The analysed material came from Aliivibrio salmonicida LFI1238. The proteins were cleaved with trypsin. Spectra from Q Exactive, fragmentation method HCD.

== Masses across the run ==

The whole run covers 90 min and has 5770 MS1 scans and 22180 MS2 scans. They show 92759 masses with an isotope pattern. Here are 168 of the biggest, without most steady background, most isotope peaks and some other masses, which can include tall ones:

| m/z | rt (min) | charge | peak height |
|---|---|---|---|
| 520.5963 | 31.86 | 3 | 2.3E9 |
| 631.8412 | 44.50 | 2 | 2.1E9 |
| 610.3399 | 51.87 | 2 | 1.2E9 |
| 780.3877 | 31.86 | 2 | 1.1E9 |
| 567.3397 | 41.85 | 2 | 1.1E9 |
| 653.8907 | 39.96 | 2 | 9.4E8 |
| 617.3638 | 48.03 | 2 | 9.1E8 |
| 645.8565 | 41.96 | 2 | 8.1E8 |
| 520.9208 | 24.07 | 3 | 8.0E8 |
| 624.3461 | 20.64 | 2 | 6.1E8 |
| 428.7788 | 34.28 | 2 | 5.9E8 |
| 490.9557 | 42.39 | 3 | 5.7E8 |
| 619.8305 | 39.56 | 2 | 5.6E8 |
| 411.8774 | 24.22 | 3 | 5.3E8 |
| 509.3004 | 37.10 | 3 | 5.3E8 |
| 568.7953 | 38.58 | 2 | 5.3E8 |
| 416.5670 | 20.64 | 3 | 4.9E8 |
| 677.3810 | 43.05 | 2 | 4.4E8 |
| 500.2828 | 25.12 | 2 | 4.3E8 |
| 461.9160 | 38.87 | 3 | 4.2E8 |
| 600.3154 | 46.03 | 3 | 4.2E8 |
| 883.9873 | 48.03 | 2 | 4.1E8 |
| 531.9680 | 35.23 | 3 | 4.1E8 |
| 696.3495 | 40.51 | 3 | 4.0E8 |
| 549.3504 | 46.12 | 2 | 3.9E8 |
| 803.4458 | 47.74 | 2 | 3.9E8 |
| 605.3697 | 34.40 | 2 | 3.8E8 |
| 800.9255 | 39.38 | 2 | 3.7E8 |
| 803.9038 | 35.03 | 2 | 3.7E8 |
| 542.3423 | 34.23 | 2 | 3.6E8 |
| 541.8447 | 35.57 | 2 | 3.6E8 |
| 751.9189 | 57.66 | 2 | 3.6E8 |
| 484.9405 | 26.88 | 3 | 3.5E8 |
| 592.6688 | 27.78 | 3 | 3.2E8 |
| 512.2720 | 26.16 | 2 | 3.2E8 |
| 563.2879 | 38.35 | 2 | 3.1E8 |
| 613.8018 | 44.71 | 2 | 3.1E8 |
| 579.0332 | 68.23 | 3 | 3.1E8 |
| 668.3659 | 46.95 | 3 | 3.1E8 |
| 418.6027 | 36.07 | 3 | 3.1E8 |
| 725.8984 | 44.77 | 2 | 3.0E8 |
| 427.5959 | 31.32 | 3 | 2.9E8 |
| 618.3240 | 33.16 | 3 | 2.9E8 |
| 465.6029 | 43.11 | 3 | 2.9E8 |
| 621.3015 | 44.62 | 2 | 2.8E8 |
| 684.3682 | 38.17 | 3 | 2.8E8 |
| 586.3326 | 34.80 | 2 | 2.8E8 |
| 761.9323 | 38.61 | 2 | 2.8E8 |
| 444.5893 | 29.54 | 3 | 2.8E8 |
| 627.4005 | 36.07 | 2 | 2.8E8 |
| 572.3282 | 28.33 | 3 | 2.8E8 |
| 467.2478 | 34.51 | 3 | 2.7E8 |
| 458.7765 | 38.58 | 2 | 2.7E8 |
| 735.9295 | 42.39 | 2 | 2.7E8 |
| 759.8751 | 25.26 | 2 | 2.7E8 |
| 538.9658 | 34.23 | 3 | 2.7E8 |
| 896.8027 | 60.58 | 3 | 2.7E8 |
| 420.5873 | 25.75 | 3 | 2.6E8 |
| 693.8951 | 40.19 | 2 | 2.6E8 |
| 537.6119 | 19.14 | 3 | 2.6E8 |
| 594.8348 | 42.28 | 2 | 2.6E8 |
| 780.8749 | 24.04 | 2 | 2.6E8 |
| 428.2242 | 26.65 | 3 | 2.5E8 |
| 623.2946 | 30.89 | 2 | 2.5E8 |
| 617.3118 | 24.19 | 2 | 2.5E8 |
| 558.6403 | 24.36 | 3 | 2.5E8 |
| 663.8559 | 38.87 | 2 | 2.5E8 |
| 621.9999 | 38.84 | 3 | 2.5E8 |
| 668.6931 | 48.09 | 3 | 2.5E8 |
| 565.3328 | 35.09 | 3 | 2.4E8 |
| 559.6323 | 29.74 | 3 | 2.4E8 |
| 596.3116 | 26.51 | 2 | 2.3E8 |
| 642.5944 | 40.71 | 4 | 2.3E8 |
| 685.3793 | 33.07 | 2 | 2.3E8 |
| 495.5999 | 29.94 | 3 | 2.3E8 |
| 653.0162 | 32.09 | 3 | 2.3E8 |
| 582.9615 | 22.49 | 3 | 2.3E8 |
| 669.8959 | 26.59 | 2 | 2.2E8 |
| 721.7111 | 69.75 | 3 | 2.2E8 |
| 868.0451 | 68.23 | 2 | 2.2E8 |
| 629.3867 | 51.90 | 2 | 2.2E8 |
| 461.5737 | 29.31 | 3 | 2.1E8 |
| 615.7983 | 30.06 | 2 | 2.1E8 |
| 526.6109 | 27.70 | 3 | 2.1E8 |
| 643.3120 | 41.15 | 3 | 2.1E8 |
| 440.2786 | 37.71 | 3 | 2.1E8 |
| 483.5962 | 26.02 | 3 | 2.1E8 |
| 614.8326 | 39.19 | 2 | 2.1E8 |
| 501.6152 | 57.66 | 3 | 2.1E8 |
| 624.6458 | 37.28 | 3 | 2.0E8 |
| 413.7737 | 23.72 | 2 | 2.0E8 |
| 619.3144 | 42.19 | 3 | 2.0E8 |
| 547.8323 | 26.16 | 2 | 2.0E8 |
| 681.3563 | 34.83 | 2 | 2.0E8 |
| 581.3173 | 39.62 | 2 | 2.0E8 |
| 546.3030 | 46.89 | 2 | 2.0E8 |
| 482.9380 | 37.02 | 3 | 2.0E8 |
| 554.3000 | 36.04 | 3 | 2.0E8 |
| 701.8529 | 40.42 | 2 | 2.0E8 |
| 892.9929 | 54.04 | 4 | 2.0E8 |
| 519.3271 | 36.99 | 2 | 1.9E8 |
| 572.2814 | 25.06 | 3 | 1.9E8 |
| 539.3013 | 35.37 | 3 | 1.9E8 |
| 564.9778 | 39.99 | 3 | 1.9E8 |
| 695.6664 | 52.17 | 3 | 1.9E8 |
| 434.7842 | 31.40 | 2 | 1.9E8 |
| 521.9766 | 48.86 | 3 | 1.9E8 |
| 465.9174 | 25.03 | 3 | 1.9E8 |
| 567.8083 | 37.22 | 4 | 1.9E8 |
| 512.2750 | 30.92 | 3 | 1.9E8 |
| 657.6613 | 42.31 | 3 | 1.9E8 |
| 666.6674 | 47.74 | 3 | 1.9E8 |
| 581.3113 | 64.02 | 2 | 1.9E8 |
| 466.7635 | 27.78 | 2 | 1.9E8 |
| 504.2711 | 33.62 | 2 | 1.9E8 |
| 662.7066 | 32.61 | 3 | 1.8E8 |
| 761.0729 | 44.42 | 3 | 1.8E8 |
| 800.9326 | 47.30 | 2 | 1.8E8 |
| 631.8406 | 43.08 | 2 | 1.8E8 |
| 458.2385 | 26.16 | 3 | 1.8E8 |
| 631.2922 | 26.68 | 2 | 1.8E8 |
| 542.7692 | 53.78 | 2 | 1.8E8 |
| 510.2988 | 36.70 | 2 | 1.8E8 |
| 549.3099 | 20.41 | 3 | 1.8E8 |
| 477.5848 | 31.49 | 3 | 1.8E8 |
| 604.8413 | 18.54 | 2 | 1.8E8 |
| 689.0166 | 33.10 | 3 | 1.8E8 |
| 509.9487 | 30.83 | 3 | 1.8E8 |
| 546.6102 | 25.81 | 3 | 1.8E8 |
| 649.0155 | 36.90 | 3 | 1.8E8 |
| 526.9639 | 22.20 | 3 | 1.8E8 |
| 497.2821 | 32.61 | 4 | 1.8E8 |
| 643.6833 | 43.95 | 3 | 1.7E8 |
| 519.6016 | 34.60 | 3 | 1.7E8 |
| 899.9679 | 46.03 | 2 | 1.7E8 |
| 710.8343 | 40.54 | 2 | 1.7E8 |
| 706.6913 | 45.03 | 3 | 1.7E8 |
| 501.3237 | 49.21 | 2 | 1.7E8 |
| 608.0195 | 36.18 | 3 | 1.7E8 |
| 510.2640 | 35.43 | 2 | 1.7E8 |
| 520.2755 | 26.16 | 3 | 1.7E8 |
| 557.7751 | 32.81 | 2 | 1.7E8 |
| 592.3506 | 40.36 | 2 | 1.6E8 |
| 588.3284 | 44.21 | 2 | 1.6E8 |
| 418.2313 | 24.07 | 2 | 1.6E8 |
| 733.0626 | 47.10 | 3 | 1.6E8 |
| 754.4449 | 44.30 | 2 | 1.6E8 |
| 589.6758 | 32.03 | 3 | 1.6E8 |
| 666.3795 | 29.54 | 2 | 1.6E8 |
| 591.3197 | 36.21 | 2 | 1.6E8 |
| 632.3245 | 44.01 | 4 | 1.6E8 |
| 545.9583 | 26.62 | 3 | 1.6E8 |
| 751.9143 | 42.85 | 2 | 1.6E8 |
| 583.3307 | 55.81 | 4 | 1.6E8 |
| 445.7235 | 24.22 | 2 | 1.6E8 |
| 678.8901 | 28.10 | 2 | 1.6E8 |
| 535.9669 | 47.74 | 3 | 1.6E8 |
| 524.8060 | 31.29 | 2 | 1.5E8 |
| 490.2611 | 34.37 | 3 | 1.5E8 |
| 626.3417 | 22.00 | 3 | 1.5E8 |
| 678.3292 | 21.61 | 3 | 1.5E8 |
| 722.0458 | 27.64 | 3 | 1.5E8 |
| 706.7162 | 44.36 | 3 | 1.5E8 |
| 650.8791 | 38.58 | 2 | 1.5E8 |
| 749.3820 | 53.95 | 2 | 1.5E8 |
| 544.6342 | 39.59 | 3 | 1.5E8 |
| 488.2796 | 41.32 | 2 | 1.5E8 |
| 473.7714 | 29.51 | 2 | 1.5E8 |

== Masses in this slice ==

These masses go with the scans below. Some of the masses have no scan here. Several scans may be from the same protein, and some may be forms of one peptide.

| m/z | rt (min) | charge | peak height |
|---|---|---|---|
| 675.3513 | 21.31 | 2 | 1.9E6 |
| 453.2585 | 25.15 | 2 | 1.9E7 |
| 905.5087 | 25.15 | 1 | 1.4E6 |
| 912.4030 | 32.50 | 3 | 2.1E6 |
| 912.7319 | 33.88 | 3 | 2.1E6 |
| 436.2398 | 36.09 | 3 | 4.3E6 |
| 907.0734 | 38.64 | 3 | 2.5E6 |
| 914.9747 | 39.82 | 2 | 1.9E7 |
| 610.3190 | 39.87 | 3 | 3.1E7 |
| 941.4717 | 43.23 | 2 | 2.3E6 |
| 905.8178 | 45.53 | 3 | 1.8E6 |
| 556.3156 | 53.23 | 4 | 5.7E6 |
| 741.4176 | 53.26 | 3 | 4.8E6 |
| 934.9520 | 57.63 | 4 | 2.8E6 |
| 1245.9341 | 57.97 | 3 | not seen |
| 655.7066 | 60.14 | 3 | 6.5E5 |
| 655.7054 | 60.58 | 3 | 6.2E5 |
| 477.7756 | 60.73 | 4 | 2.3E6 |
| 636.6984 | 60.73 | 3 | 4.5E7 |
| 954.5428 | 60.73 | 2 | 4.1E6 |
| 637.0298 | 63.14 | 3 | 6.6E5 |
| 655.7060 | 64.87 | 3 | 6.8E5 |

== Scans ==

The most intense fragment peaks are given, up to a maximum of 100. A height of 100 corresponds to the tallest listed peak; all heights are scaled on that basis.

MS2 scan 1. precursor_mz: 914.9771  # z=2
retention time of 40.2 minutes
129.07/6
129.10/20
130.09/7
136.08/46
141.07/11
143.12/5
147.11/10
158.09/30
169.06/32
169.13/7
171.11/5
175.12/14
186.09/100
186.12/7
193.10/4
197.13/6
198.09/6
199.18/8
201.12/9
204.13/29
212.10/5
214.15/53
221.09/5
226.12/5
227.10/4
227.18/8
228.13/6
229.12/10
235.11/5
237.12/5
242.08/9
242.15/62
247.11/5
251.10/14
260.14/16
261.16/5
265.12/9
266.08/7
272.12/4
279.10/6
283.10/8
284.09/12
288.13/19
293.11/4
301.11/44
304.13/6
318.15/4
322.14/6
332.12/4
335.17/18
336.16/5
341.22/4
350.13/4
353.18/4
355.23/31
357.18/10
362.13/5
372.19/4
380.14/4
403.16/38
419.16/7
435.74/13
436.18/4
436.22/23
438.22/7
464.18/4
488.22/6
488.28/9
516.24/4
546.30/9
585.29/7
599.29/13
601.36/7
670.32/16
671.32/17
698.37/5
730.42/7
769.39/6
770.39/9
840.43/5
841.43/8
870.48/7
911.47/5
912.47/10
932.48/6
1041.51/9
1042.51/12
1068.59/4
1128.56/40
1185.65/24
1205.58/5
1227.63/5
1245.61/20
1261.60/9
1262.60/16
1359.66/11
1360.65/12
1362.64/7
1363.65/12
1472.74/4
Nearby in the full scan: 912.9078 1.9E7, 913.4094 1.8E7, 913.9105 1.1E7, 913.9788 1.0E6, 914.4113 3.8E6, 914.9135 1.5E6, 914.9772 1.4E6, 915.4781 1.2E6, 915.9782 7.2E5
Top candidate: TWDLQPESSAIIVQNK
Posterior probability: 90%
Runners-up: none close
From: Exported protein (VSAL_I0430, B6ELQ2)
Labelled peaks: [(129.10, "y1-H2O"), (130.09, "y1-NH3"), (147.11, "y1"), (260.14, "a2"), (261.16, "y2"), (288.13, "b2"), (372.19, "y3-NH3"), (403.16, "b3"), (488.28, "y4"), (516.24, "b4"), (601.36, "y5"), (1185.65, "y11")]

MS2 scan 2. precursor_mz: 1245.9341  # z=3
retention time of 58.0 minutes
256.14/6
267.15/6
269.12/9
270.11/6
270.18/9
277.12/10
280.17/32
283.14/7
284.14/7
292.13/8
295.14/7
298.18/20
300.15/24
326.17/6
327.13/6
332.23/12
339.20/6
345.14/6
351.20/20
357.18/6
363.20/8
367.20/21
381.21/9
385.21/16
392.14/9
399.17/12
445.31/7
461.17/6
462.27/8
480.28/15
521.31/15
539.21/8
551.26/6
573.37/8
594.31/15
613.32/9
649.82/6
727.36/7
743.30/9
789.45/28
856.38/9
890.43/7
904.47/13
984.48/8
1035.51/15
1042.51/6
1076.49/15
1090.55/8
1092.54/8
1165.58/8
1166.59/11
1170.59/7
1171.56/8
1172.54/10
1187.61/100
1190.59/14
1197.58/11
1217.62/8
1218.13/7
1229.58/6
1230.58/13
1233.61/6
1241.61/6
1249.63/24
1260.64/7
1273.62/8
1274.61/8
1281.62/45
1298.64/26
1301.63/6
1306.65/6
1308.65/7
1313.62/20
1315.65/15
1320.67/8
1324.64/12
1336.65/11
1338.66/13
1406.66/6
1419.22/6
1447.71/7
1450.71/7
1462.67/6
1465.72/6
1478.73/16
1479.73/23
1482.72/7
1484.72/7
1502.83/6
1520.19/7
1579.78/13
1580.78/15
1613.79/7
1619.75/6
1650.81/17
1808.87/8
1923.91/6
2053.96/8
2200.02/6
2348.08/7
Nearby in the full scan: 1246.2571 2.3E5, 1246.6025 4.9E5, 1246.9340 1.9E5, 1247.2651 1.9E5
Top candidate: TVPTVSIDNYGEIFFEDSAATYQPWDSEQLKGK
Posterior probability: 99%
Runners-up: none close
From: Exported protein (VSAL_I0430, B6ELQ2)
Labelled peaks: [(270.18, "a3"), (280.17, "b3-H2O"), (298.18, "b3"), (300.15, "internal GEI"), (327.13, "internal SEQ-H2O"), (332.23, "y3"), (345.14, "internal SEQ"), (381.21, "b4-H2O"), (385.21, "internal PTVS"), (392.14, "internal FED"), (399.17, "internal PWD"), (445.31, "y4"), (480.28, "b5-H2O"), (539.21, "internal FFED"), (573.37, "y5"), (594.31, "y10(2+)"), (613.32, "internal PTVSID"), (649.82, "y11-NH3(2+)"), (743.30, "internal PWDSEQ"), (789.45, "y7"), (904.47, "y8"), (1170.59, "y10-NH3"), (1187.61, "y10"), (1298.64, "y11-NH3"), (1478.73, "y12"), (1479.73, "y12 13C"), (1579.78, "y13"), (1580.78, "y13 13C"), (1619.75, "y28(2+)"), (1650.81, "y14"), (1808.87, "y16"), (1923.91, "y17"), (2200.02, "y19")]

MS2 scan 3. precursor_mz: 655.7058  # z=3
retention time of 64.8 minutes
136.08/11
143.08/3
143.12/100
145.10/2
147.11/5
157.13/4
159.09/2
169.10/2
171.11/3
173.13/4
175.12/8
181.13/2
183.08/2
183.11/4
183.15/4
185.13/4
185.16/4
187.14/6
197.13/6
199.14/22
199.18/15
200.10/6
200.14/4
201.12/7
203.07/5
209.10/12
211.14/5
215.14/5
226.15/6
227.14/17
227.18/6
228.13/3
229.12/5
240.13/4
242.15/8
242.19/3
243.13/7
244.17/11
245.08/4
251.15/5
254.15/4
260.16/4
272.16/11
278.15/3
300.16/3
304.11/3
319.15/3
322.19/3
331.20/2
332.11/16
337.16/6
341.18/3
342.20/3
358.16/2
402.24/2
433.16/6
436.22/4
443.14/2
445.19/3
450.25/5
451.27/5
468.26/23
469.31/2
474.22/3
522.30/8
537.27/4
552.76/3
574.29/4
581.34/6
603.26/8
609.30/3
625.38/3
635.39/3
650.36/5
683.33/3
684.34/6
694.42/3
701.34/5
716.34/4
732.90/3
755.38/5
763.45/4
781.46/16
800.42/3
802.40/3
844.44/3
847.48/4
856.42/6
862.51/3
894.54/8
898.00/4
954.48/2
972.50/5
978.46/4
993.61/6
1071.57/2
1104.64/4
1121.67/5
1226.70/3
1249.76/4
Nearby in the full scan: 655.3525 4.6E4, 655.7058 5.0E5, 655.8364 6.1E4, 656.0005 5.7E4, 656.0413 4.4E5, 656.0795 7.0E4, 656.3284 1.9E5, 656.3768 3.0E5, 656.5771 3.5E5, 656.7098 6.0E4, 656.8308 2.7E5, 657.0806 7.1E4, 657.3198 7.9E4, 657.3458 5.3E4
Top candidate: (+57.02)-LTSDEIKQVISLIHAQL
Posterior probability: 85%
Runners-up: none close
From: Exported protein (VSAL_I0430, B6ELQ2)
Labelled peaks: [(143.12, "a1"), (171.11, "b1"), (173.13, "internal IS-CO"), (183.11, "internal IS-H2O"), (199.18, "internal LI-CO"), (200.10, "internal AQ"), (200.14, "internal QV-CO"), (201.12, "internal IS"), (203.07, "internal SD"), (209.10, "internal HA"), (227.18, "internal LI"), (228.13, "internal QV"), (242.15, "y2-H2O"), (242.19, "internal IK"), (243.13, "y2-NH3"), (244.17, "a2"), (245.08, "internal DE"), (251.15, "internal IH"), (254.15, "b2-H2O"), (260.16, "y2"), (272.16, "b2"), (304.11, "internal TSD"), (322.19, "internal IHA"), (331.20, "y3"), (332.11, "internal SDE"), (337.16, "internal HAQ"), (341.18, "b3-H2O"), (358.16, "internal DEI"), (433.16, "internal TSDE"), (445.19, "internal SDEI"), (450.25, "y4-H2O"), (451.27, "internal SLIH"), (468.26, "y4"), (469.31, "internal IKQV"), (474.22, "b4"), (581.34, "y5"), (603.26, "b5"), (625.38, "y11(2+)"), (694.42, "y6"), (716.34, "b6"), (763.45, "y7-H2O"), (781.46, "y7"), (844.44, "b7"), (847.48, "y15(2+)"), (894.54, "y8"), (898.00, "y16(2+)"), (954.48, "b8-H2O"), (972.50, "b8"), (993.61, "y9"), (1071.57, "b9"), (1104.64, "y10-NH3"), (1121.67, "y10"), (1249.76, "y11")]

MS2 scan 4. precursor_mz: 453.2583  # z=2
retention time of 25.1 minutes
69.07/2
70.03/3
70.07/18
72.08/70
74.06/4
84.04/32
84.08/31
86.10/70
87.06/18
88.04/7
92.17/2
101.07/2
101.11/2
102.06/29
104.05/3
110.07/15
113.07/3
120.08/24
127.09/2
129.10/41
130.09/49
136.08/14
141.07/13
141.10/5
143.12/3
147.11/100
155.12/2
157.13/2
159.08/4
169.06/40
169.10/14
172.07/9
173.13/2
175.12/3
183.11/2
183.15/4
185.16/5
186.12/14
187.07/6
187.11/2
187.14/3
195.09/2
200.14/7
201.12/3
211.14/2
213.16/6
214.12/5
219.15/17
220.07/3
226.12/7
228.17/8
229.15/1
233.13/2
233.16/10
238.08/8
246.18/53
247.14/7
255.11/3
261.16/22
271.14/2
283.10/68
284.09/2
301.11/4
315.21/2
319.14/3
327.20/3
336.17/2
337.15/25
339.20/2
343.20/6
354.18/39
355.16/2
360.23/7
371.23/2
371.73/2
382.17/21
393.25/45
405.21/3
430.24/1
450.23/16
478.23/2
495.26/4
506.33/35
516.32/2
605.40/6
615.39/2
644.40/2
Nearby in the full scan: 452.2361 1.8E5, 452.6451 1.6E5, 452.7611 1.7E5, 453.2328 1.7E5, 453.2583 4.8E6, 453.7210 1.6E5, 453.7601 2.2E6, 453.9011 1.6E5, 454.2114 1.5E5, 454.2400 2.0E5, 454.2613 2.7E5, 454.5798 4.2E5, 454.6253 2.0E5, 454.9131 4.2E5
Top candidate: EGNVLFVK
Posterior probability: 99%
Runners-up: none close
From: Exported protein (VSAL_I0430, B6ELQ2)
Labelled peaks: [(72.08, "immonium V"), (84.04, "immonium E-H2O"), (84.08, "immonium K-NH3"), (86.10, "immonium L/I"), (87.06, "immonium N"), (101.11, "immonium K"), (102.06, "a1"), (120.08, "immonium F"), (129.10, "y1-H2O"), (130.09, "y1-NH3"), (147.11, "y1"), (159.08, "a2"), (169.06, "b2-H2O"), (172.07, "internal GN"), (185.16, "internal VL-CO"), (186.12, "internal NV-CO"), (187.07, "b2"), (213.16, "internal VL"), (214.12, "internal NV"), (219.15, "internal FV-CO"), (228.17, "y2-H2O"), (229.15, "y2-NH3"), (233.16, "internal LF-CO"), (246.18, "y2"), (247.14, "internal FV"), (261.16, "internal LF"), (271.14, "internal GNV"), (283.10, "b3-H2O"), (284.09, "b3-NH3"), (301.11, "b3"), (327.20, "internal NVL"), (360.23, "y6(2+)"), (382.17, "b4-H2O"), (393.25, "y3"), (495.26, "b5-H2O"), (506.33, "y4"), (605.40, "y5")]

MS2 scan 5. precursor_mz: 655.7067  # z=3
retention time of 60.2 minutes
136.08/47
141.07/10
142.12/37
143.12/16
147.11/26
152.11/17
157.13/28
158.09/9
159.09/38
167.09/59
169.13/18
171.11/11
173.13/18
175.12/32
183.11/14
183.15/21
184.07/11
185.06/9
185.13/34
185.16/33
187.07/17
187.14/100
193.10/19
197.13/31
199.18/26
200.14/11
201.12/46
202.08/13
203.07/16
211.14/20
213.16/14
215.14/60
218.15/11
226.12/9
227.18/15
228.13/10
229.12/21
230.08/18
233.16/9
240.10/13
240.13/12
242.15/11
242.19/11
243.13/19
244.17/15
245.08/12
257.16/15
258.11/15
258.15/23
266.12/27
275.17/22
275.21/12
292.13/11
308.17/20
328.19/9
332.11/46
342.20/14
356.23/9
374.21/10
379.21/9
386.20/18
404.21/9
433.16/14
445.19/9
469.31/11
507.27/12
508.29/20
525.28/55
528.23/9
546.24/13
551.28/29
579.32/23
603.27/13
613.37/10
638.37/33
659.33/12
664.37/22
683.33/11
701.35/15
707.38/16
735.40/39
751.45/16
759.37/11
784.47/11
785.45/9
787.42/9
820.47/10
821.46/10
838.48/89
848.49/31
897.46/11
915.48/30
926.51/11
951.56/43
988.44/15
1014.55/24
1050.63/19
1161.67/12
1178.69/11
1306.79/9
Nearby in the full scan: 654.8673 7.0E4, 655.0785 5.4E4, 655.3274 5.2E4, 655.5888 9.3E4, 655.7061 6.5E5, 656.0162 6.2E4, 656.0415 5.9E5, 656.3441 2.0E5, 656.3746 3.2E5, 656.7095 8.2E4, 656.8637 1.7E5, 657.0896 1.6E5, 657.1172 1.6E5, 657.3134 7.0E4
Top candidate: LTSDEIKQVISLIH(+57.02)AQL
Posterior probability: 75%
Runners-up: none close
From: Exported protein (VSAL_I0430, B6ELQ2), if the peptide is right
Labelled peaks: [(187.14, "a2"), (197.13, "b2-H2O"), (215.14, "b2"), (242.15, "y2-H2O"), (243.13, "y2-NH3"), (332.11, "internal SDE"), (356.23, "internal KQV"), (379.21, "internal IH(+57.02)A"), (433.16, "internal TSDE"), (445.19, "internal SDEI"), (469.31, "internal IKQV"), (507.27, "y4-H2O"), (508.29, "internal SLIH(+57.02)"), (525.28, "y4"), (528.23, "b5-H2O"), (546.24, "b5"), (638.37, "y5"), (659.33, "b6"), (751.45, "y6"), (787.42, "b7"), (820.47, "y7-H2O"), (838.48, "y7"), (897.46, "b8-H2O"), (915.48, "b8"), (926.51, "y16(2+)"), (951.56, "y8"), (1014.55, "b9"), (1050.63, "y9"), (1161.67, "y10-NH3"), (1178.69, "y10"), (1306.79, "y11")]

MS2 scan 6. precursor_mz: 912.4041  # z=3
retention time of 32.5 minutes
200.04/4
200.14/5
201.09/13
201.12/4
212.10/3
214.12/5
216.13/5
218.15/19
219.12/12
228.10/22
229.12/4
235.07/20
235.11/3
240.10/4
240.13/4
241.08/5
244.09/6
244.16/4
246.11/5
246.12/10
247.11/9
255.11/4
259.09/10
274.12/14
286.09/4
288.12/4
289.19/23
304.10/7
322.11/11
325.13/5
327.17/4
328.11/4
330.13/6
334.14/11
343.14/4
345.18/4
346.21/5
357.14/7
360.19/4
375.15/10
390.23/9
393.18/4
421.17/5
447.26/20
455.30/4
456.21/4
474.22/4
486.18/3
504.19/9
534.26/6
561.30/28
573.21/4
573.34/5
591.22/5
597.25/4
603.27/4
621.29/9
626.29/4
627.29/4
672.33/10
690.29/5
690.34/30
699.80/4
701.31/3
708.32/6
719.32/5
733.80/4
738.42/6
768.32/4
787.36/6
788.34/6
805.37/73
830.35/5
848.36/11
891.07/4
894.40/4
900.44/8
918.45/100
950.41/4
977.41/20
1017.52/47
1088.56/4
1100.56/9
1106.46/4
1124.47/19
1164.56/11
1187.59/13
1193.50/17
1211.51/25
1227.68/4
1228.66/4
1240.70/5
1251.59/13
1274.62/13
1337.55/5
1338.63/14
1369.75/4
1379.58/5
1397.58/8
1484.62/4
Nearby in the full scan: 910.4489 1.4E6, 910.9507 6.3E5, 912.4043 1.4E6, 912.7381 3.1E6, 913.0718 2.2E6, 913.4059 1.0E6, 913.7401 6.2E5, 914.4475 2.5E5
Top candidate: SSAEESKEEFSWSSM(+15.99)VLDENGTAAK
Posterior probability: 99%
Runners-up: none close
From: Exported protein (VSAL_I0430, B6ELQ2)
Labelled peaks: [(200.14, "y2-H2O"), (201.09, "internal AE"), (201.12, "y2-NH3"), (216.13, "internal SK"), (218.15, "y2"), (219.12, "internal M(+15.99)V-CO"), (228.10, "b3-H2O"), (229.12, "internal LD"), (235.07, "internal SM(+15.99)"), (235.11, "internal FS"), (241.08, "internal EE-H2O"), (244.09, "internal EN"), (246.11, "b3"), (246.12, "internal SW-CO"), (247.11, "internal M(+15.99)V"), (259.09, "internal EE"), (274.12, "internal SW"), (288.12, "internal SAE"), (289.19, "y3"), (304.10, "internal SSM(+15.99)-H2O"), (322.11, "internal SSM(+15.99)"), (327.17, "internal ESK-H2O"), (330.13, "internal AEE"), (334.14, "internal SM(+15.99)V"), (345.18, "internal ESK"), (357.14, "b4-H2O"), (360.19, "internal M(+15.99)VL"), (375.15, "b4"), (390.23, "y4"), (421.17, "internal SSM(+15.99)V"), (447.26, "y5"), (474.22, "internal EESK"), (486.18, "b5-H2O"), (504.19, "b5"), (534.26, "internal KEEF"), (561.30, "y6"), (573.21, "b6-H2O"), (591.22, "b6"), (597.25, "b11-H2O(2+)"), (672.33, "y7-H2O"), (690.29, "b12-H2O(2+)"), (690.34, "y7"), (701.31, "b7-H2O"), (719.32, "b7"), (733.80, "b13-H2O(2+)"), (787.36, "y8-H2O"), (788.34, "y8-NH3"), (805.37, "y8"), (830.35, "b8-H2O"), (848.36, "b8"), (891.07, "precursor-CH4SO(3+)"), (900.44, "y9-H2O"), (918.45, "y9"), (977.41, "b9"), (1017.52, "y10"), (1100.56, "y11-CH4SO"), (1106.46, "b10-H2O"), (1124.47, "b10"), (1164.56, "y11"), (1187.59, "y12-CH4SO"), (1193.50, "b11-H2O"), (1211.51, "b11"), (1251.59, "y12"), (1274.62, "y13-CH4SO"), (1338.63, "y13"), (1379.58, "b12-H2O"), (1397.58, "b12"), (1484.62, "b13")]

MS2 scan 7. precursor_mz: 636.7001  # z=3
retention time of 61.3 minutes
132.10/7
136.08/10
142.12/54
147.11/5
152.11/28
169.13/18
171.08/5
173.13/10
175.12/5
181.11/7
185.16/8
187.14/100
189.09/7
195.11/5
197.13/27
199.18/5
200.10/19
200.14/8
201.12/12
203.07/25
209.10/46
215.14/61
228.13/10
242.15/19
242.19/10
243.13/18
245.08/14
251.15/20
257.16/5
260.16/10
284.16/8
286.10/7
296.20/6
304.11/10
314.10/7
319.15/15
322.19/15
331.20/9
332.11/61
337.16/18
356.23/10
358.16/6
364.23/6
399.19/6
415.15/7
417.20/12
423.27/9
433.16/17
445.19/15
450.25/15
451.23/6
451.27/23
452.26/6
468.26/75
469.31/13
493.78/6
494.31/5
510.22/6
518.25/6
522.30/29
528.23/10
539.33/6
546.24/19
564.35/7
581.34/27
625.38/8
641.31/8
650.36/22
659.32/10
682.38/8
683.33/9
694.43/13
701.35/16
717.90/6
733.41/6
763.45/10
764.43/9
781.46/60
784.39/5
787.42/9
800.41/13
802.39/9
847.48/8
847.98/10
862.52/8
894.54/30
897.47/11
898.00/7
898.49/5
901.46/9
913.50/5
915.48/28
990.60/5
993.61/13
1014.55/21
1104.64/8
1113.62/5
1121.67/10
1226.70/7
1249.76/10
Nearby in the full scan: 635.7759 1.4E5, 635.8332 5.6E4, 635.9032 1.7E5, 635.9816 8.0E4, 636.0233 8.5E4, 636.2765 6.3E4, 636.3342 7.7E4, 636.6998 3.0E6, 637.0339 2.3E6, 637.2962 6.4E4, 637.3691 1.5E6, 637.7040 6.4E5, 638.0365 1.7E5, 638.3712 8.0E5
Compared with scan 3, this peptide measures about 57.02 Da lighter. Shared peaks include scan 3's y7, y8, y9, y10, y11, y11(2+), y15(2+) and y16(2+). Moved by the same mass: scan 3's b2 to 215.14, b4 to 417.20, b5 to 546.24, b6 to 659.32, b7 to 787.42.
Top candidate: LTSDEIKQVISLIHAQL
Posterior probability: 99%
Runners-up: none close
From: Exported protein (VSAL_I0430, B6ELQ2)
Labelled peaks: [(132.10, "y1"), (171.08, "internal TS-H2O"), (173.13, "internal IS-CO"), (181.11, "internal HA-CO"), (187.14, "a2"), (189.09, "internal TS"), (197.13, "b2-H2O"), (200.10, "internal AQ"), (200.14, "internal QV-CO"), (201.12, "internal IS"), (203.07, "internal SD"), (209.10, "internal HA"), (215.14, "b2"), (228.13, "internal QV"), (242.15, "y2-H2O"), (242.19, "internal IK"), (243.13, "y2-NH3"), (245.08, "internal DE"), (251.15, "internal IH"), (257.16, "internal KQ"), (260.16, "y2"), (284.16, "b3-H2O"), (286.10, "internal TSD-H2O"), (304.11, "internal TSD"), (314.10, "internal SDE-H2O"), (322.19, "internal IHA"), (331.20, "y3"), (332.11, "internal SDE"), (337.16, "internal HAQ"), (356.23, "internal KQV"), (358.16, "internal DEI"), (364.23, "internal LIH"), (399.19, "b4-H2O"), (417.20, "b4"), (433.16, "internal TSDE"), (445.19, "internal SDEI"), (450.25, "y4-H2O"), (451.23, "y4-NH3"), (451.27, "internal SLIH"), (468.26, "y4"), (469.31, "internal IKQV"), (518.25, "a5"), (528.23, "b5-H2O"), (546.24, "b5"), (581.34, "y5"), (625.38, "y11(2+)"), (641.31, "b6-H2O"), (659.32, "b6"), (694.43, "y6"), (763.45, "y7-H2O"), (764.43, "y7-NH3"), (781.46, "y7"), (787.42, "b7"), (847.48, "y15(2+)"), (847.98, "y15(2+) 13C"), (894.54, "y8"), (897.47, "b8-H2O"), (898.00, "y16(2+)"), (915.48, "b8"), (993.61, "y9"), (1014.55, "b9"), (1104.64, "y10-NH3"), (1121.67, "y10"), (1249.76, "y11")]

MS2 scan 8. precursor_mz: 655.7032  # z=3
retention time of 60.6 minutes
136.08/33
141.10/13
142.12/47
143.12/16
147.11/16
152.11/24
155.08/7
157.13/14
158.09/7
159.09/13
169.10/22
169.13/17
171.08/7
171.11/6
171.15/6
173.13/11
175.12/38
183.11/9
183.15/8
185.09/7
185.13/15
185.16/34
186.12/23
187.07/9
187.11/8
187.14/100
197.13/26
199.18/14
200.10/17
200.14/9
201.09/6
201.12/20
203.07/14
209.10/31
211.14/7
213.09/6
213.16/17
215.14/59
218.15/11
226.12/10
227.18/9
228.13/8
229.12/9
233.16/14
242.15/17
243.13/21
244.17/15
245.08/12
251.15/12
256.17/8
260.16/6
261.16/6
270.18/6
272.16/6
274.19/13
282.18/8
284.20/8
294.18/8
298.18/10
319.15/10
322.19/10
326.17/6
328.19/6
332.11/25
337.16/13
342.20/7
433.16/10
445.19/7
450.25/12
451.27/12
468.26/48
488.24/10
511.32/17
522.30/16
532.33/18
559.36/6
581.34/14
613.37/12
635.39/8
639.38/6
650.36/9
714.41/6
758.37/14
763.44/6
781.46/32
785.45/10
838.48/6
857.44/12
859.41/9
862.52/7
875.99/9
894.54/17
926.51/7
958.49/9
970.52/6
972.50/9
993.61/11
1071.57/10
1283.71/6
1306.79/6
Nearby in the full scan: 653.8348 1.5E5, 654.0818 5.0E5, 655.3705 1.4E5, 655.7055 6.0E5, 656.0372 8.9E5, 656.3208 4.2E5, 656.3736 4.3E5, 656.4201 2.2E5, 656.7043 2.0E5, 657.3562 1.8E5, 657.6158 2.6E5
The same precursor as scan 3, but 4 min earlier. A modification may sit on another residue here, which would move the fragments between the two sites. Recurring here: scan 3's b8, b9, y2, y4, y5, y7, y8 and y9.
Top candidate: LTSDEIK(+57.02)QVISLIHAQL
Posterior probability: 65%
Runners-up: none close
From: Exported protein (VSAL_I0430, B6ELQ2), if the peptide is right
Labelled peaks: [(187.14, "a2"), (197.13, "b2-H2O"), (215.14, "b2"), (226.12, "y4-NH3(2+)"), (242.15, "y2-H2O"), (243.13, "y2-NH3"), (260.16, "y2"), (322.19, "internal IHA"), (332.11, "internal SDE"), (337.16, "internal HAQ"), (433.16, "internal TSDE"), (445.19, "internal SDEI"), (450.25, "y4-H2O"), (451.27, "internal SLIH"), (468.26, "y4"), (581.34, "y5"), (763.44, "y7-H2O"), (781.46, "y7"), (875.99, "y15(2+)"), (894.54, "y8"), (926.51, "y16(2+)"), (972.50, "b8"), (993.61, "y9"), (1071.57, "b9"), (1306.79, "y11")]

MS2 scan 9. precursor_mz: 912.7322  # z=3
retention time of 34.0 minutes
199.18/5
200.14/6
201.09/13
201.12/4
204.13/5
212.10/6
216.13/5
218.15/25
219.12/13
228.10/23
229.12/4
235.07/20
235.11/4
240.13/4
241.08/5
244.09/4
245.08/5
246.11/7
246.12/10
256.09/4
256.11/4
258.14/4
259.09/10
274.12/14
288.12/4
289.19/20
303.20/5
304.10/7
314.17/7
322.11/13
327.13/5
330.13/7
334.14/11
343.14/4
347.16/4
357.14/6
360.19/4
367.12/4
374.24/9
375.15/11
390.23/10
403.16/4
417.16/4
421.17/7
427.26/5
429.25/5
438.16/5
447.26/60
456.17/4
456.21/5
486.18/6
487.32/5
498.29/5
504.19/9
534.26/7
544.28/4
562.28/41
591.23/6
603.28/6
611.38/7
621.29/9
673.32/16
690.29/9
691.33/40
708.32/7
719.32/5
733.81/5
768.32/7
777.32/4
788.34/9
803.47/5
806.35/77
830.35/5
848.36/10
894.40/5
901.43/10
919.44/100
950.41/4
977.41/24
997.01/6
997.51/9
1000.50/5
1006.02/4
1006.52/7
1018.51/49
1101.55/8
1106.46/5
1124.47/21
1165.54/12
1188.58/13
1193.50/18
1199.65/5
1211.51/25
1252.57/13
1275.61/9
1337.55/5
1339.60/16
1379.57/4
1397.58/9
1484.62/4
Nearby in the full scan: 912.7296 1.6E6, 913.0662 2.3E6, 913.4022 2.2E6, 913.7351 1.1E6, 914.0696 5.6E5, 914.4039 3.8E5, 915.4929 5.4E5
Against scan 6, this peptide measures about 0.98 Da heavier. Recurring here: scan 6's b10, b11, b12, b13, y2, y3, y4 and y5. Shifted by that mass: that scan's y6 to 562.28, y7 to 691.33, y8 to 806.35, y9 to 919.44, y10 to 1018.51.
Top candidate: SSAEESKEEFSWSSM(+15.99)VLDEN(+0.98)GTAAK
Posterior probability: 99%
Runners-up: none close
From: Exported protein (VSAL_I0430, B6ELQ2)
Labelled peaks: [(200.14, "y2-H2O"), (201.09, "internal AE"), (201.12, "y2-NH3"), (216.13, "internal SK"), (218.15, "y2"), (228.10, "b3-H2O"), (229.12, "internal LD"), (235.07, "internal SM(+15.99)"), (235.11, "internal FS"), (240.13, "internal KE-H2O"), (241.08, "internal EE-H2O"), (245.08, "internal DE"), (246.11, "b3"), (246.12, "internal SW-CO"), (256.11, "internal SW-H2O"), (258.14, "internal KE"), (259.09, "internal EE"), (274.12, "internal SW"), (288.12, "internal SAE"), (289.19, "y3"), (304.10, "internal SSM(+15.99)-H2O"), (322.11, "internal SSM(+15.99)"), (330.13, "internal AEE"), (334.14, "internal SM(+15.99)V"), (347.16, "a4"), (357.14, "b4-H2O"), (360.19, "internal M(+15.99)VL"), (375.15, "b4"), (390.23, "y4"), (417.16, "internal SAEE"), (421.17, "internal SSM(+15.99)V"), (429.25, "y5-H2O"), (447.26, "y5"), (486.18, "b5-H2O"), (504.19, "b5"), (534.26, "internal KEEF"), (544.28, "y6-H2O"), (562.28, "y6"), (591.23, "b6"), (673.32, "y7-H2O"), (690.29, "b12-H2O(2+)"), (691.33, "y7"), (719.32, "b7"), (733.81, "b13-H2O(2+)"), (777.32, "b14-H2O(2+)"), (788.34, "y8-H2O"), (806.35, "y8"), (830.35, "b8-H2O"), (848.36, "b8"), (901.43, "y9-H2O"), (919.44, "y9"), (977.41, "b9"), (1000.50, "y10-H2O"), (1018.51, "y10"), (1101.55, "y11-CH4SO"), (1106.46, "b10-H2O"), (1124.47, "b10"), (1165.54, "y11"), (1188.58, "y12-CH4SO"), (1193.50, "b11-H2O"), (1211.51, "b11"), (1252.57, "y12"), (1275.61, "y13-CH4SO"), (1339.60, "y13"), (1379.57, "b12-H2O"), (1397.58, "b12"), (1484.62, "b13")]

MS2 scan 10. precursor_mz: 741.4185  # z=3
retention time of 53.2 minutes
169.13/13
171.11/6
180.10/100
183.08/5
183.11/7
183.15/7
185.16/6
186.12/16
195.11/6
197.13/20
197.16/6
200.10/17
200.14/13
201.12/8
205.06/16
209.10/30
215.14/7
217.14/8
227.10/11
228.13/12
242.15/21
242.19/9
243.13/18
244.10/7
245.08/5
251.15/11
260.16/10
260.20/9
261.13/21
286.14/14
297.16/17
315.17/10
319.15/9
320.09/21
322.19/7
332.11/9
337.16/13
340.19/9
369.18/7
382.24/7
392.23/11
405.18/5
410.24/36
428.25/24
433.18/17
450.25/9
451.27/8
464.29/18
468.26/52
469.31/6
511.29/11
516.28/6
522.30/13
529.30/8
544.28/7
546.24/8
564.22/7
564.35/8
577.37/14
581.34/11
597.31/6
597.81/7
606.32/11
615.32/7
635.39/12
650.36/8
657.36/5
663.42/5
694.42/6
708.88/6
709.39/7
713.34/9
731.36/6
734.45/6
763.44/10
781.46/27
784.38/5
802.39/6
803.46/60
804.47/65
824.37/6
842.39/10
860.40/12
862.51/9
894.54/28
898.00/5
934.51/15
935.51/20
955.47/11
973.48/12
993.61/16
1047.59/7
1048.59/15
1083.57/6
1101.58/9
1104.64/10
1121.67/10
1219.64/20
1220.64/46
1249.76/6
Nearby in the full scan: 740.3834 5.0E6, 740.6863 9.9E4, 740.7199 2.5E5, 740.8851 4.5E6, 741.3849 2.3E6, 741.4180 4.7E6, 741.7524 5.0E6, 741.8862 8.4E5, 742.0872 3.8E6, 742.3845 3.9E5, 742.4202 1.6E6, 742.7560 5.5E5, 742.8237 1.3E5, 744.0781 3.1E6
Against scan 3, the neutral mass is about 257.14 Da heavier. Recurring here: scan 3's y5, y6, y7, y8, y9, y10, y11 and y16(2+). Shifted by that mass: that scan's b1 to 428.25 (b4 here), b2 to 529.30 (b5 here), b4 to 731.36 (b7 here), b5 to 860.40 (b8 here), b6 to 973.48 (b9 here).
Top candidate: EGKLTSDEIKQVISLIHAQL
Posterior probability: 99%
Runners-up: none close
From: Exported protein (VSAL_I0430, B6ELQ2)
Labelled peaks: [(242.15, "y2-H2O"), (243.13, "y2-NH3"), (260.16, "y2"), (297.16, "b3-H2O"), (315.17, "b3"), (322.19, "internal IHA"), (332.11, "internal SDE"), (337.16, "internal HAQ"), (410.24, "b4-H2O"), (428.25, "b4"), (450.25, "y4-H2O"), (451.27, "internal SLIH"), (468.26, "y4"), (469.31, "internal IKQV"), (511.29, "b5-H2O"), (529.30, "b5"), (581.34, "y5"), (606.32, "b11-H2O(2+)"), (615.32, "b11(2+)"), (694.42, "y6"), (713.34, "b7-H2O"), (731.36, "b7"), (763.44, "y7-H2O"), (781.46, "y7"), (842.39, "b8-H2O"), (860.40, "b8"), (894.54, "y8"), (898.00, "y16(2+)"), (955.47, "b9-H2O"), (973.48, "b9"), (993.61, "y9"), (1083.57, "b10-H2O"), (1101.58, "b10"), (1104.64, "y10-NH3"), (1121.67, "y10"), (1249.76, "y11")]
Probably co-isolated: IM(+15.99)GDLMPELGFLK/2 at m/z 740.38, with y2 260.20, b2 261.13, y4 464.29, y5 577.37, y7 803.46, y8 934.51, y9 1047.59, y11 1219.64

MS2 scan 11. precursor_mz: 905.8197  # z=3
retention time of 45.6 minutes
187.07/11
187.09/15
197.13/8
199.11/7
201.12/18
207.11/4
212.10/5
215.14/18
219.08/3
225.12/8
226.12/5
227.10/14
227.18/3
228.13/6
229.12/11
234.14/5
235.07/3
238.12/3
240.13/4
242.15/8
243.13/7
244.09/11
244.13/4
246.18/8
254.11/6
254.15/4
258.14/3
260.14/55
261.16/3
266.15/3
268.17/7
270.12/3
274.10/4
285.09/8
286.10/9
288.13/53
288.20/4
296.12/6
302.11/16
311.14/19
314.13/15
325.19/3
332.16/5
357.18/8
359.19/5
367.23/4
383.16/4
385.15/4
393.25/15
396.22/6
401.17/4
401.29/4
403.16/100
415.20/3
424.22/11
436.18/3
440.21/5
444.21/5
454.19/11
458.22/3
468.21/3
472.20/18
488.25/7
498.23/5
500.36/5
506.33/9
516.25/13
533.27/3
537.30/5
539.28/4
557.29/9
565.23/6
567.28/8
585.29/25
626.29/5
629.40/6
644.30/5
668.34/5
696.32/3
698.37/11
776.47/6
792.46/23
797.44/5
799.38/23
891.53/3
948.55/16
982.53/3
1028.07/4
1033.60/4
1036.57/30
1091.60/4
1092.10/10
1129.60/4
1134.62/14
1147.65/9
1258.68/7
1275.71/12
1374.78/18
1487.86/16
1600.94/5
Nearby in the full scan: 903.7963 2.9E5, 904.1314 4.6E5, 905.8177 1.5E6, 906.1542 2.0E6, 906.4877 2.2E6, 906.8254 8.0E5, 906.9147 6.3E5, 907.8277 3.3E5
Compared with scan 1, this peptide measures about 886.50 Da heavier. The peaks in common include that scan's b2, b3 and b4. Shifted by that mass: that scan's y1 to 1033.60 (y9 here), y2 to 1147.65 (y10 here), y4 to 1374.78 (y12 here), y5 to 1487.86 (y13 here).
Top candidate: TWDLQPESSAIIVQNKEGNVLFVK
Posterior probability: 99%
Runners-up: none close
From: Exported protein (VSAL_I0430, B6ELQ2)
Labelled peaks: [(187.07, "internal EG"), (197.13, "y3(2+)"), (199.11, "internal PE-CO"), (201.12, "internal DL-CO"), (226.12, "internal QP"), (227.10, "internal PE"), (227.18, "internal II"), (228.13, "internal VQ"), (229.12, "internal DL"), (240.13, "internal KE-H2O"), (242.15, "internal LQ"), (246.18, "y2"), (258.14, "internal KE"), (260.14, "a2"), (261.16, "internal LF"), (270.12, "b2-H2O"), (288.13, "b2"), (296.12, "internal PES-H2O"), (302.11, "internal WD"), (314.13, "internal PES"), (357.18, "internal DLQ"), (359.19, "internal SSAI"), (385.15, "b3-H2O"), (393.25, "y3"), (401.17, "internal PESS"), (403.16, "b3"), (415.20, "internal WDL"), (472.20, "internal PESSA"), (488.25, "a4"), (498.23, "b4-H2O"), (506.33, "y4"), (516.25, "b4"), (585.29, "internal PESSAI"), (626.29, "b5-H2O"), (644.30, "b5"), (776.47, "y7"), (792.46, "y14-NH3(2+)"), (1028.07, "y19-NH3(2+)"), (1033.60, "y9"), (1036.57, "y19(2+)"), (1091.60, "y20-H2O(2+)"), (1092.10, "y20-NH3(2+)"), (1147.65, "y10"), (1258.68, "y11-NH3"), (1275.71, "y11"), (1374.78, "y12"), (1487.86, "y13"), (1600.94, "y14")]

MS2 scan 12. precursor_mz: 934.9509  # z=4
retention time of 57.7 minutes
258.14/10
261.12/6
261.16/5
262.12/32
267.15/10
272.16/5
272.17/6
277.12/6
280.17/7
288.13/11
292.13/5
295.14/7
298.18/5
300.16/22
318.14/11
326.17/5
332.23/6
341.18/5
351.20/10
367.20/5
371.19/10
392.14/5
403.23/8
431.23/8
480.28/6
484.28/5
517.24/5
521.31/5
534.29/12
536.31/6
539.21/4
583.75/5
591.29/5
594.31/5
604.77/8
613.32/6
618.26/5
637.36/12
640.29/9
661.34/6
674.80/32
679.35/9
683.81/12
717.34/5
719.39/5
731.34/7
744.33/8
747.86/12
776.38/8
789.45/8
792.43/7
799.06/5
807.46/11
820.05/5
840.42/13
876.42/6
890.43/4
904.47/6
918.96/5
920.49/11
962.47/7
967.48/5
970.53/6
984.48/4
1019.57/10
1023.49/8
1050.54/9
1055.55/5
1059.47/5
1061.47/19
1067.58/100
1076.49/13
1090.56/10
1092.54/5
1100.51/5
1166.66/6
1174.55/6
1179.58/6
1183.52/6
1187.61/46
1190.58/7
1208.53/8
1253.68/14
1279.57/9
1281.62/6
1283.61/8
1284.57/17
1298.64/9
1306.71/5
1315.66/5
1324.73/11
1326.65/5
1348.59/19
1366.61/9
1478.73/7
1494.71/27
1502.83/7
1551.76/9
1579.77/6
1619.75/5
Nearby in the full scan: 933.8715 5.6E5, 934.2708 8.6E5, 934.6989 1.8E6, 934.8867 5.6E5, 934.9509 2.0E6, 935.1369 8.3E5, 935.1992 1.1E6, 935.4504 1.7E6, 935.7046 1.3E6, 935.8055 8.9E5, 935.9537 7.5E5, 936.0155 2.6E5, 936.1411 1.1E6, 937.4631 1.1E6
Top candidate: TVPTVSIDNYGEIFFEDSAATYQPWDSEQLKGK selected as M+1
Posterior probability: 90%
Runners-up: none close
From: Exported protein (VSAL_I0430, B6ELQ2)
Labelled peaks: [(280.17, "b3-H2O"), (298.18, "b3"), (332.23, "y3"), (480.28, "b5-H2O"), (594.31, "y10(2+)"), (789.45, "y7"), (904.47, "y8"), (1100.51, "y19(2+)"), (1187.61, "y10"), (1298.64, "y11-NH3"), (1315.66, "y11"), (1478.73, "y12"), (1579.77, "y13"), (1619.75, "y28(2+)")]

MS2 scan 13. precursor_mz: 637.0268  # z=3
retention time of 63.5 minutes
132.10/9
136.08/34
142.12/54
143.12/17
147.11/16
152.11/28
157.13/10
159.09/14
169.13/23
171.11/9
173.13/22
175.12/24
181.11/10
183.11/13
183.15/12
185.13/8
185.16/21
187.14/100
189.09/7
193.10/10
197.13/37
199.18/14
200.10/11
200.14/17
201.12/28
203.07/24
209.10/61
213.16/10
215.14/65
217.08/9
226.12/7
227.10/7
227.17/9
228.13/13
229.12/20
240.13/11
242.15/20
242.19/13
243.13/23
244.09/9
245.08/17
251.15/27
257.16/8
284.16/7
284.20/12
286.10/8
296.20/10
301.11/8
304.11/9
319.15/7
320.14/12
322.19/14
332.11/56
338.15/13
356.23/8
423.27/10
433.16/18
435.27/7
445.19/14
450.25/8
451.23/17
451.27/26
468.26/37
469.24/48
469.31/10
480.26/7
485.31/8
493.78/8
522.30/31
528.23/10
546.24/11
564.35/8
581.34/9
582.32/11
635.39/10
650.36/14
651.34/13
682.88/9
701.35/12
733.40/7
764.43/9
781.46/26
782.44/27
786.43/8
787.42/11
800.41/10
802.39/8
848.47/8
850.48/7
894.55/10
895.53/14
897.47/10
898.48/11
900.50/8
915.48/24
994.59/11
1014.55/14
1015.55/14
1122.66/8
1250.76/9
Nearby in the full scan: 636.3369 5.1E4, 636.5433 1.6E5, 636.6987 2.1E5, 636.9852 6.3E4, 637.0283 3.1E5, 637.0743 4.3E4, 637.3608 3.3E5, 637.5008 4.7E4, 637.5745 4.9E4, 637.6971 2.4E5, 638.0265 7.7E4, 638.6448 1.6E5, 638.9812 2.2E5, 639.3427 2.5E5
Top candidate: LTSDEIKQVISLIHAQ(+0.98)L
Posterior probability: 30%
Runners-up: none close
From: Exported protein (VSAL_I0430, B6ELQ2), if the peptide is right
Labelled peaks: [(132.10, "y1"), (187.14, "a2"), (197.13, "b2-H2O"), (215.14, "b2"), (243.13, "y2-H2O"), (284.16, "b3-H2O"), (286.10, "internal TSD-H2O"), (304.11, "internal TSD"), (322.19, "internal IHA"), (332.11, "internal SDE"), (338.15, "internal HAQ(+0.98)"), (356.23, "internal KQV"), (433.16, "internal TSDE"), (435.27, "internal LIHA"), (445.19, "internal SDEI"), (451.23, "y4-H2O"), (451.27, "internal SLIH"), (469.24, "y4"), (469.31, "internal IKQV"), (528.23, "b5-H2O"), (546.24, "b5"), (582.32, "y5"), (764.43, "y7-H2O"), (782.44, "y7"), (787.42, "b7"), (895.53, "y8"), (897.47, "b8-H2O"), (915.48, "b8"), (994.59, "y9"), (1014.55, "b9"), (1015.55, "b9 13C"), (1122.66, "y10")]

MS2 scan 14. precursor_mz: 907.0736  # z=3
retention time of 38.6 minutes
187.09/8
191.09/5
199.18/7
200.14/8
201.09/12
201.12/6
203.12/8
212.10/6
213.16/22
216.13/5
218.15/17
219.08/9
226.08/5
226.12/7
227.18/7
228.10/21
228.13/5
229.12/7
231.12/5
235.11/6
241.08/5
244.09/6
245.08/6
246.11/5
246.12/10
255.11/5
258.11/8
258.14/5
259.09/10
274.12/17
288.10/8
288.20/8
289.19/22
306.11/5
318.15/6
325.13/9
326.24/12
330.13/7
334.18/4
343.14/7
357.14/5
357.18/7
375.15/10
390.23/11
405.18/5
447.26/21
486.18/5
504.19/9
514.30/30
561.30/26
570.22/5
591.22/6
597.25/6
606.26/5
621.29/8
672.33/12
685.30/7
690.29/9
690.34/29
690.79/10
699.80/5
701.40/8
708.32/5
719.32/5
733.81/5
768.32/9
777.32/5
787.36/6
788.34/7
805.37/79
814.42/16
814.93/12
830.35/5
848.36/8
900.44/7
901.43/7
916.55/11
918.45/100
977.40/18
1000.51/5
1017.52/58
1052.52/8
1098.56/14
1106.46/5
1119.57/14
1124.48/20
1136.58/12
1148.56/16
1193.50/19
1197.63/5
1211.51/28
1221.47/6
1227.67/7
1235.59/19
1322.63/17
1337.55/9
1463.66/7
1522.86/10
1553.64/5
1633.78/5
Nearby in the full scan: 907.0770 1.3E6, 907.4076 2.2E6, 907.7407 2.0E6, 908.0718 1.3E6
Compared with scan 6, the neutral mass is about 15.99 Da lighter. Shared peaks include that scan's y3, y4, y5, y6, y7, y8, y9 and y10. Moved by the same mass: that scan's y11 to 1148.56, y12 to 1235.59, y13 to 1322.63.
Top candidate: SSAEESKEEFSWSSMVLDENGTAAK
Posterior probability: 99%
Runners-up: none close
From: Exported protein (VSAL_I0430, B6ELQ2)
Labelled peaks: [(191.09, "internal SM-CO"), (200.14, "y2-H2O"), (201.09, "internal AE"), (201.12, "y2-NH3"), (203.12, "internal MV-CO"), (213.16, "internal VL"), (216.13, "internal SK"), (218.15, "y2"), (219.08, "internal SM"), (226.08, "internal EN-H2O"), (228.10, "b3-H2O"), (229.12, "internal LD"), (231.12, "internal MV"), (235.11, "internal FS"), (241.08, "internal EE-H2O"), (244.09, "internal EN"), (245.08, "internal DE"), (246.11, "b3"), (246.12, "internal SW-CO"), (258.14, "internal KE"), (259.09, "internal EE"), (274.12, "internal SW"), (288.10, "internal SSM-H2O"), (289.19, "y3"), (306.11, "internal SSM"), (318.15, "internal SMV"), (330.13, "internal AEE"), (357.14, "b4-H2O"), (375.15, "b4"), (390.23, "y4"), (405.18, "internal SSMV"), (447.26, "y5"), (486.18, "b5-H2O"), (504.19, "b5"), (561.30, "y6"), (591.22, "b6"), (597.25, "b11-H2O(2+)"), (606.26, "b11(2+)"), (672.33, "y7-H2O"), (690.29, "b12-H2O(2+)"), (690.34, "y7"), (690.79, "b12-H2O(2+) 13C"), (719.32, "b7"), (733.81, "b13-H2O(2+)"), (777.32, "b14-H2O(2+)"), (787.36, "y8-H2O"), (788.34, "y8-NH3"), (805.37, "y8"), (830.35, "b8-H2O"), (848.36, "b8"), (900.44, "y9-H2O"), (901.43, "y9-NH3"), (918.45, "y9"), (977.40, "b9"), (1017.52, "y10"), (1106.46, "b10-H2O"), (1124.48, "b10"), (1148.56, "y11"), (1193.50, "b11-H2O"), (1211.51, "b11"), (1235.59, "y12"), (1322.63, "y13"), (1553.64, "b14-H2O")]

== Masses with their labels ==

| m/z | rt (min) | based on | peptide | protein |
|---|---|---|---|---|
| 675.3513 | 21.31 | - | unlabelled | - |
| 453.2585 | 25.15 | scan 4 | EGNVLFVK | Exported protein (B6ELQ2) |
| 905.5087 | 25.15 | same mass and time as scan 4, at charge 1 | EGNVLFVK | Exported protein (B6ELQ2) |
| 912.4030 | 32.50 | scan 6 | SSAEESKEEFSWSSM(+15.99)VLDENGTAAK | Exported protein (B6ELQ2) |
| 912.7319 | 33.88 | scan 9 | SSAEESKEEFSWSSM(+15.99)VLDEN(+0.98)GTAAK | Exported protein (B6ELQ2) |
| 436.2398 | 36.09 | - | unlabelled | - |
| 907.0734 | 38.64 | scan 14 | SSAEESKEEFSWSSMVLDENGTAAK | Exported protein (B6ELQ2) |
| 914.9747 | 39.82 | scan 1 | TWDLQPESSAIIVQNK | Exported protein (B6ELQ2) |
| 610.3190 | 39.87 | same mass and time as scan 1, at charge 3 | TWDLQPESSAIIVQNK | Exported protein (B6ELQ2) |
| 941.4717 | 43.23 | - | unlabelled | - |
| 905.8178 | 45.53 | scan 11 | TWDLQPESSAIIVQNKEGNVLFVK | Exported protein (B6ELQ2) |
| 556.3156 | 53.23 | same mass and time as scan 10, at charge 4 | EGKLTSDEIKQVISLIHAQL | Exported protein (B6ELQ2) |
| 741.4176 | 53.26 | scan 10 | EGKLTSDEIKQVISLIHAQL | Exported protein (B6ELQ2) |
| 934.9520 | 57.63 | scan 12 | TVPTVSIDNYGEIFFEDSAATYQPWDSEQLKGK selected as M+1 | Exported protein (B6ELQ2) |
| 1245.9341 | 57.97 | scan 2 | TVPTVSIDNYGEIFFEDSAATYQPWDSEQLKGK | Exported protein (B6ELQ2) |
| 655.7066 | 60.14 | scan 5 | LTSDEIKQVISLIH(+57.02)AQL (uncertain) | Exported protein (B6ELQ2), if the peptide is right |
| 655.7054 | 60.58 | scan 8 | LTSDEIK(+57.02)QVISLIHAQL (uncertain) | Exported protein (B6ELQ2), if the peptide is right |
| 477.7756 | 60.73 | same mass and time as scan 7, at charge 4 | LTSDEIKQVISLIHAQL | Exported protein (B6ELQ2) |
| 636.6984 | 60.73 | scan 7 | LTSDEIKQVISLIHAQL | Exported protein (B6ELQ2) |
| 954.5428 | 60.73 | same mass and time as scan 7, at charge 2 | LTSDEIKQVISLIHAQL | Exported protein (B6ELQ2) |
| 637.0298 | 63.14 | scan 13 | LTSDEIKQVISLIHAQ(+0.98)L (only a guess) | Exported protein (B6ELQ2), if the peptide is right |
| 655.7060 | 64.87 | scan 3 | (+57.02)-LTSDEIKQVISLIHAQL | Exported protein (B6ELQ2) |

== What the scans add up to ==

- Scans 1, 2, 3, 4, 6, 7, 9, 10, 11, 12 and 14: 7 peptides of Exported protein (VSAL_I0430, B6ELQ2). These scans cover residues 28-60 and 115-183 of its 183 residues. Scans 5, 8 and 13 may belong here too.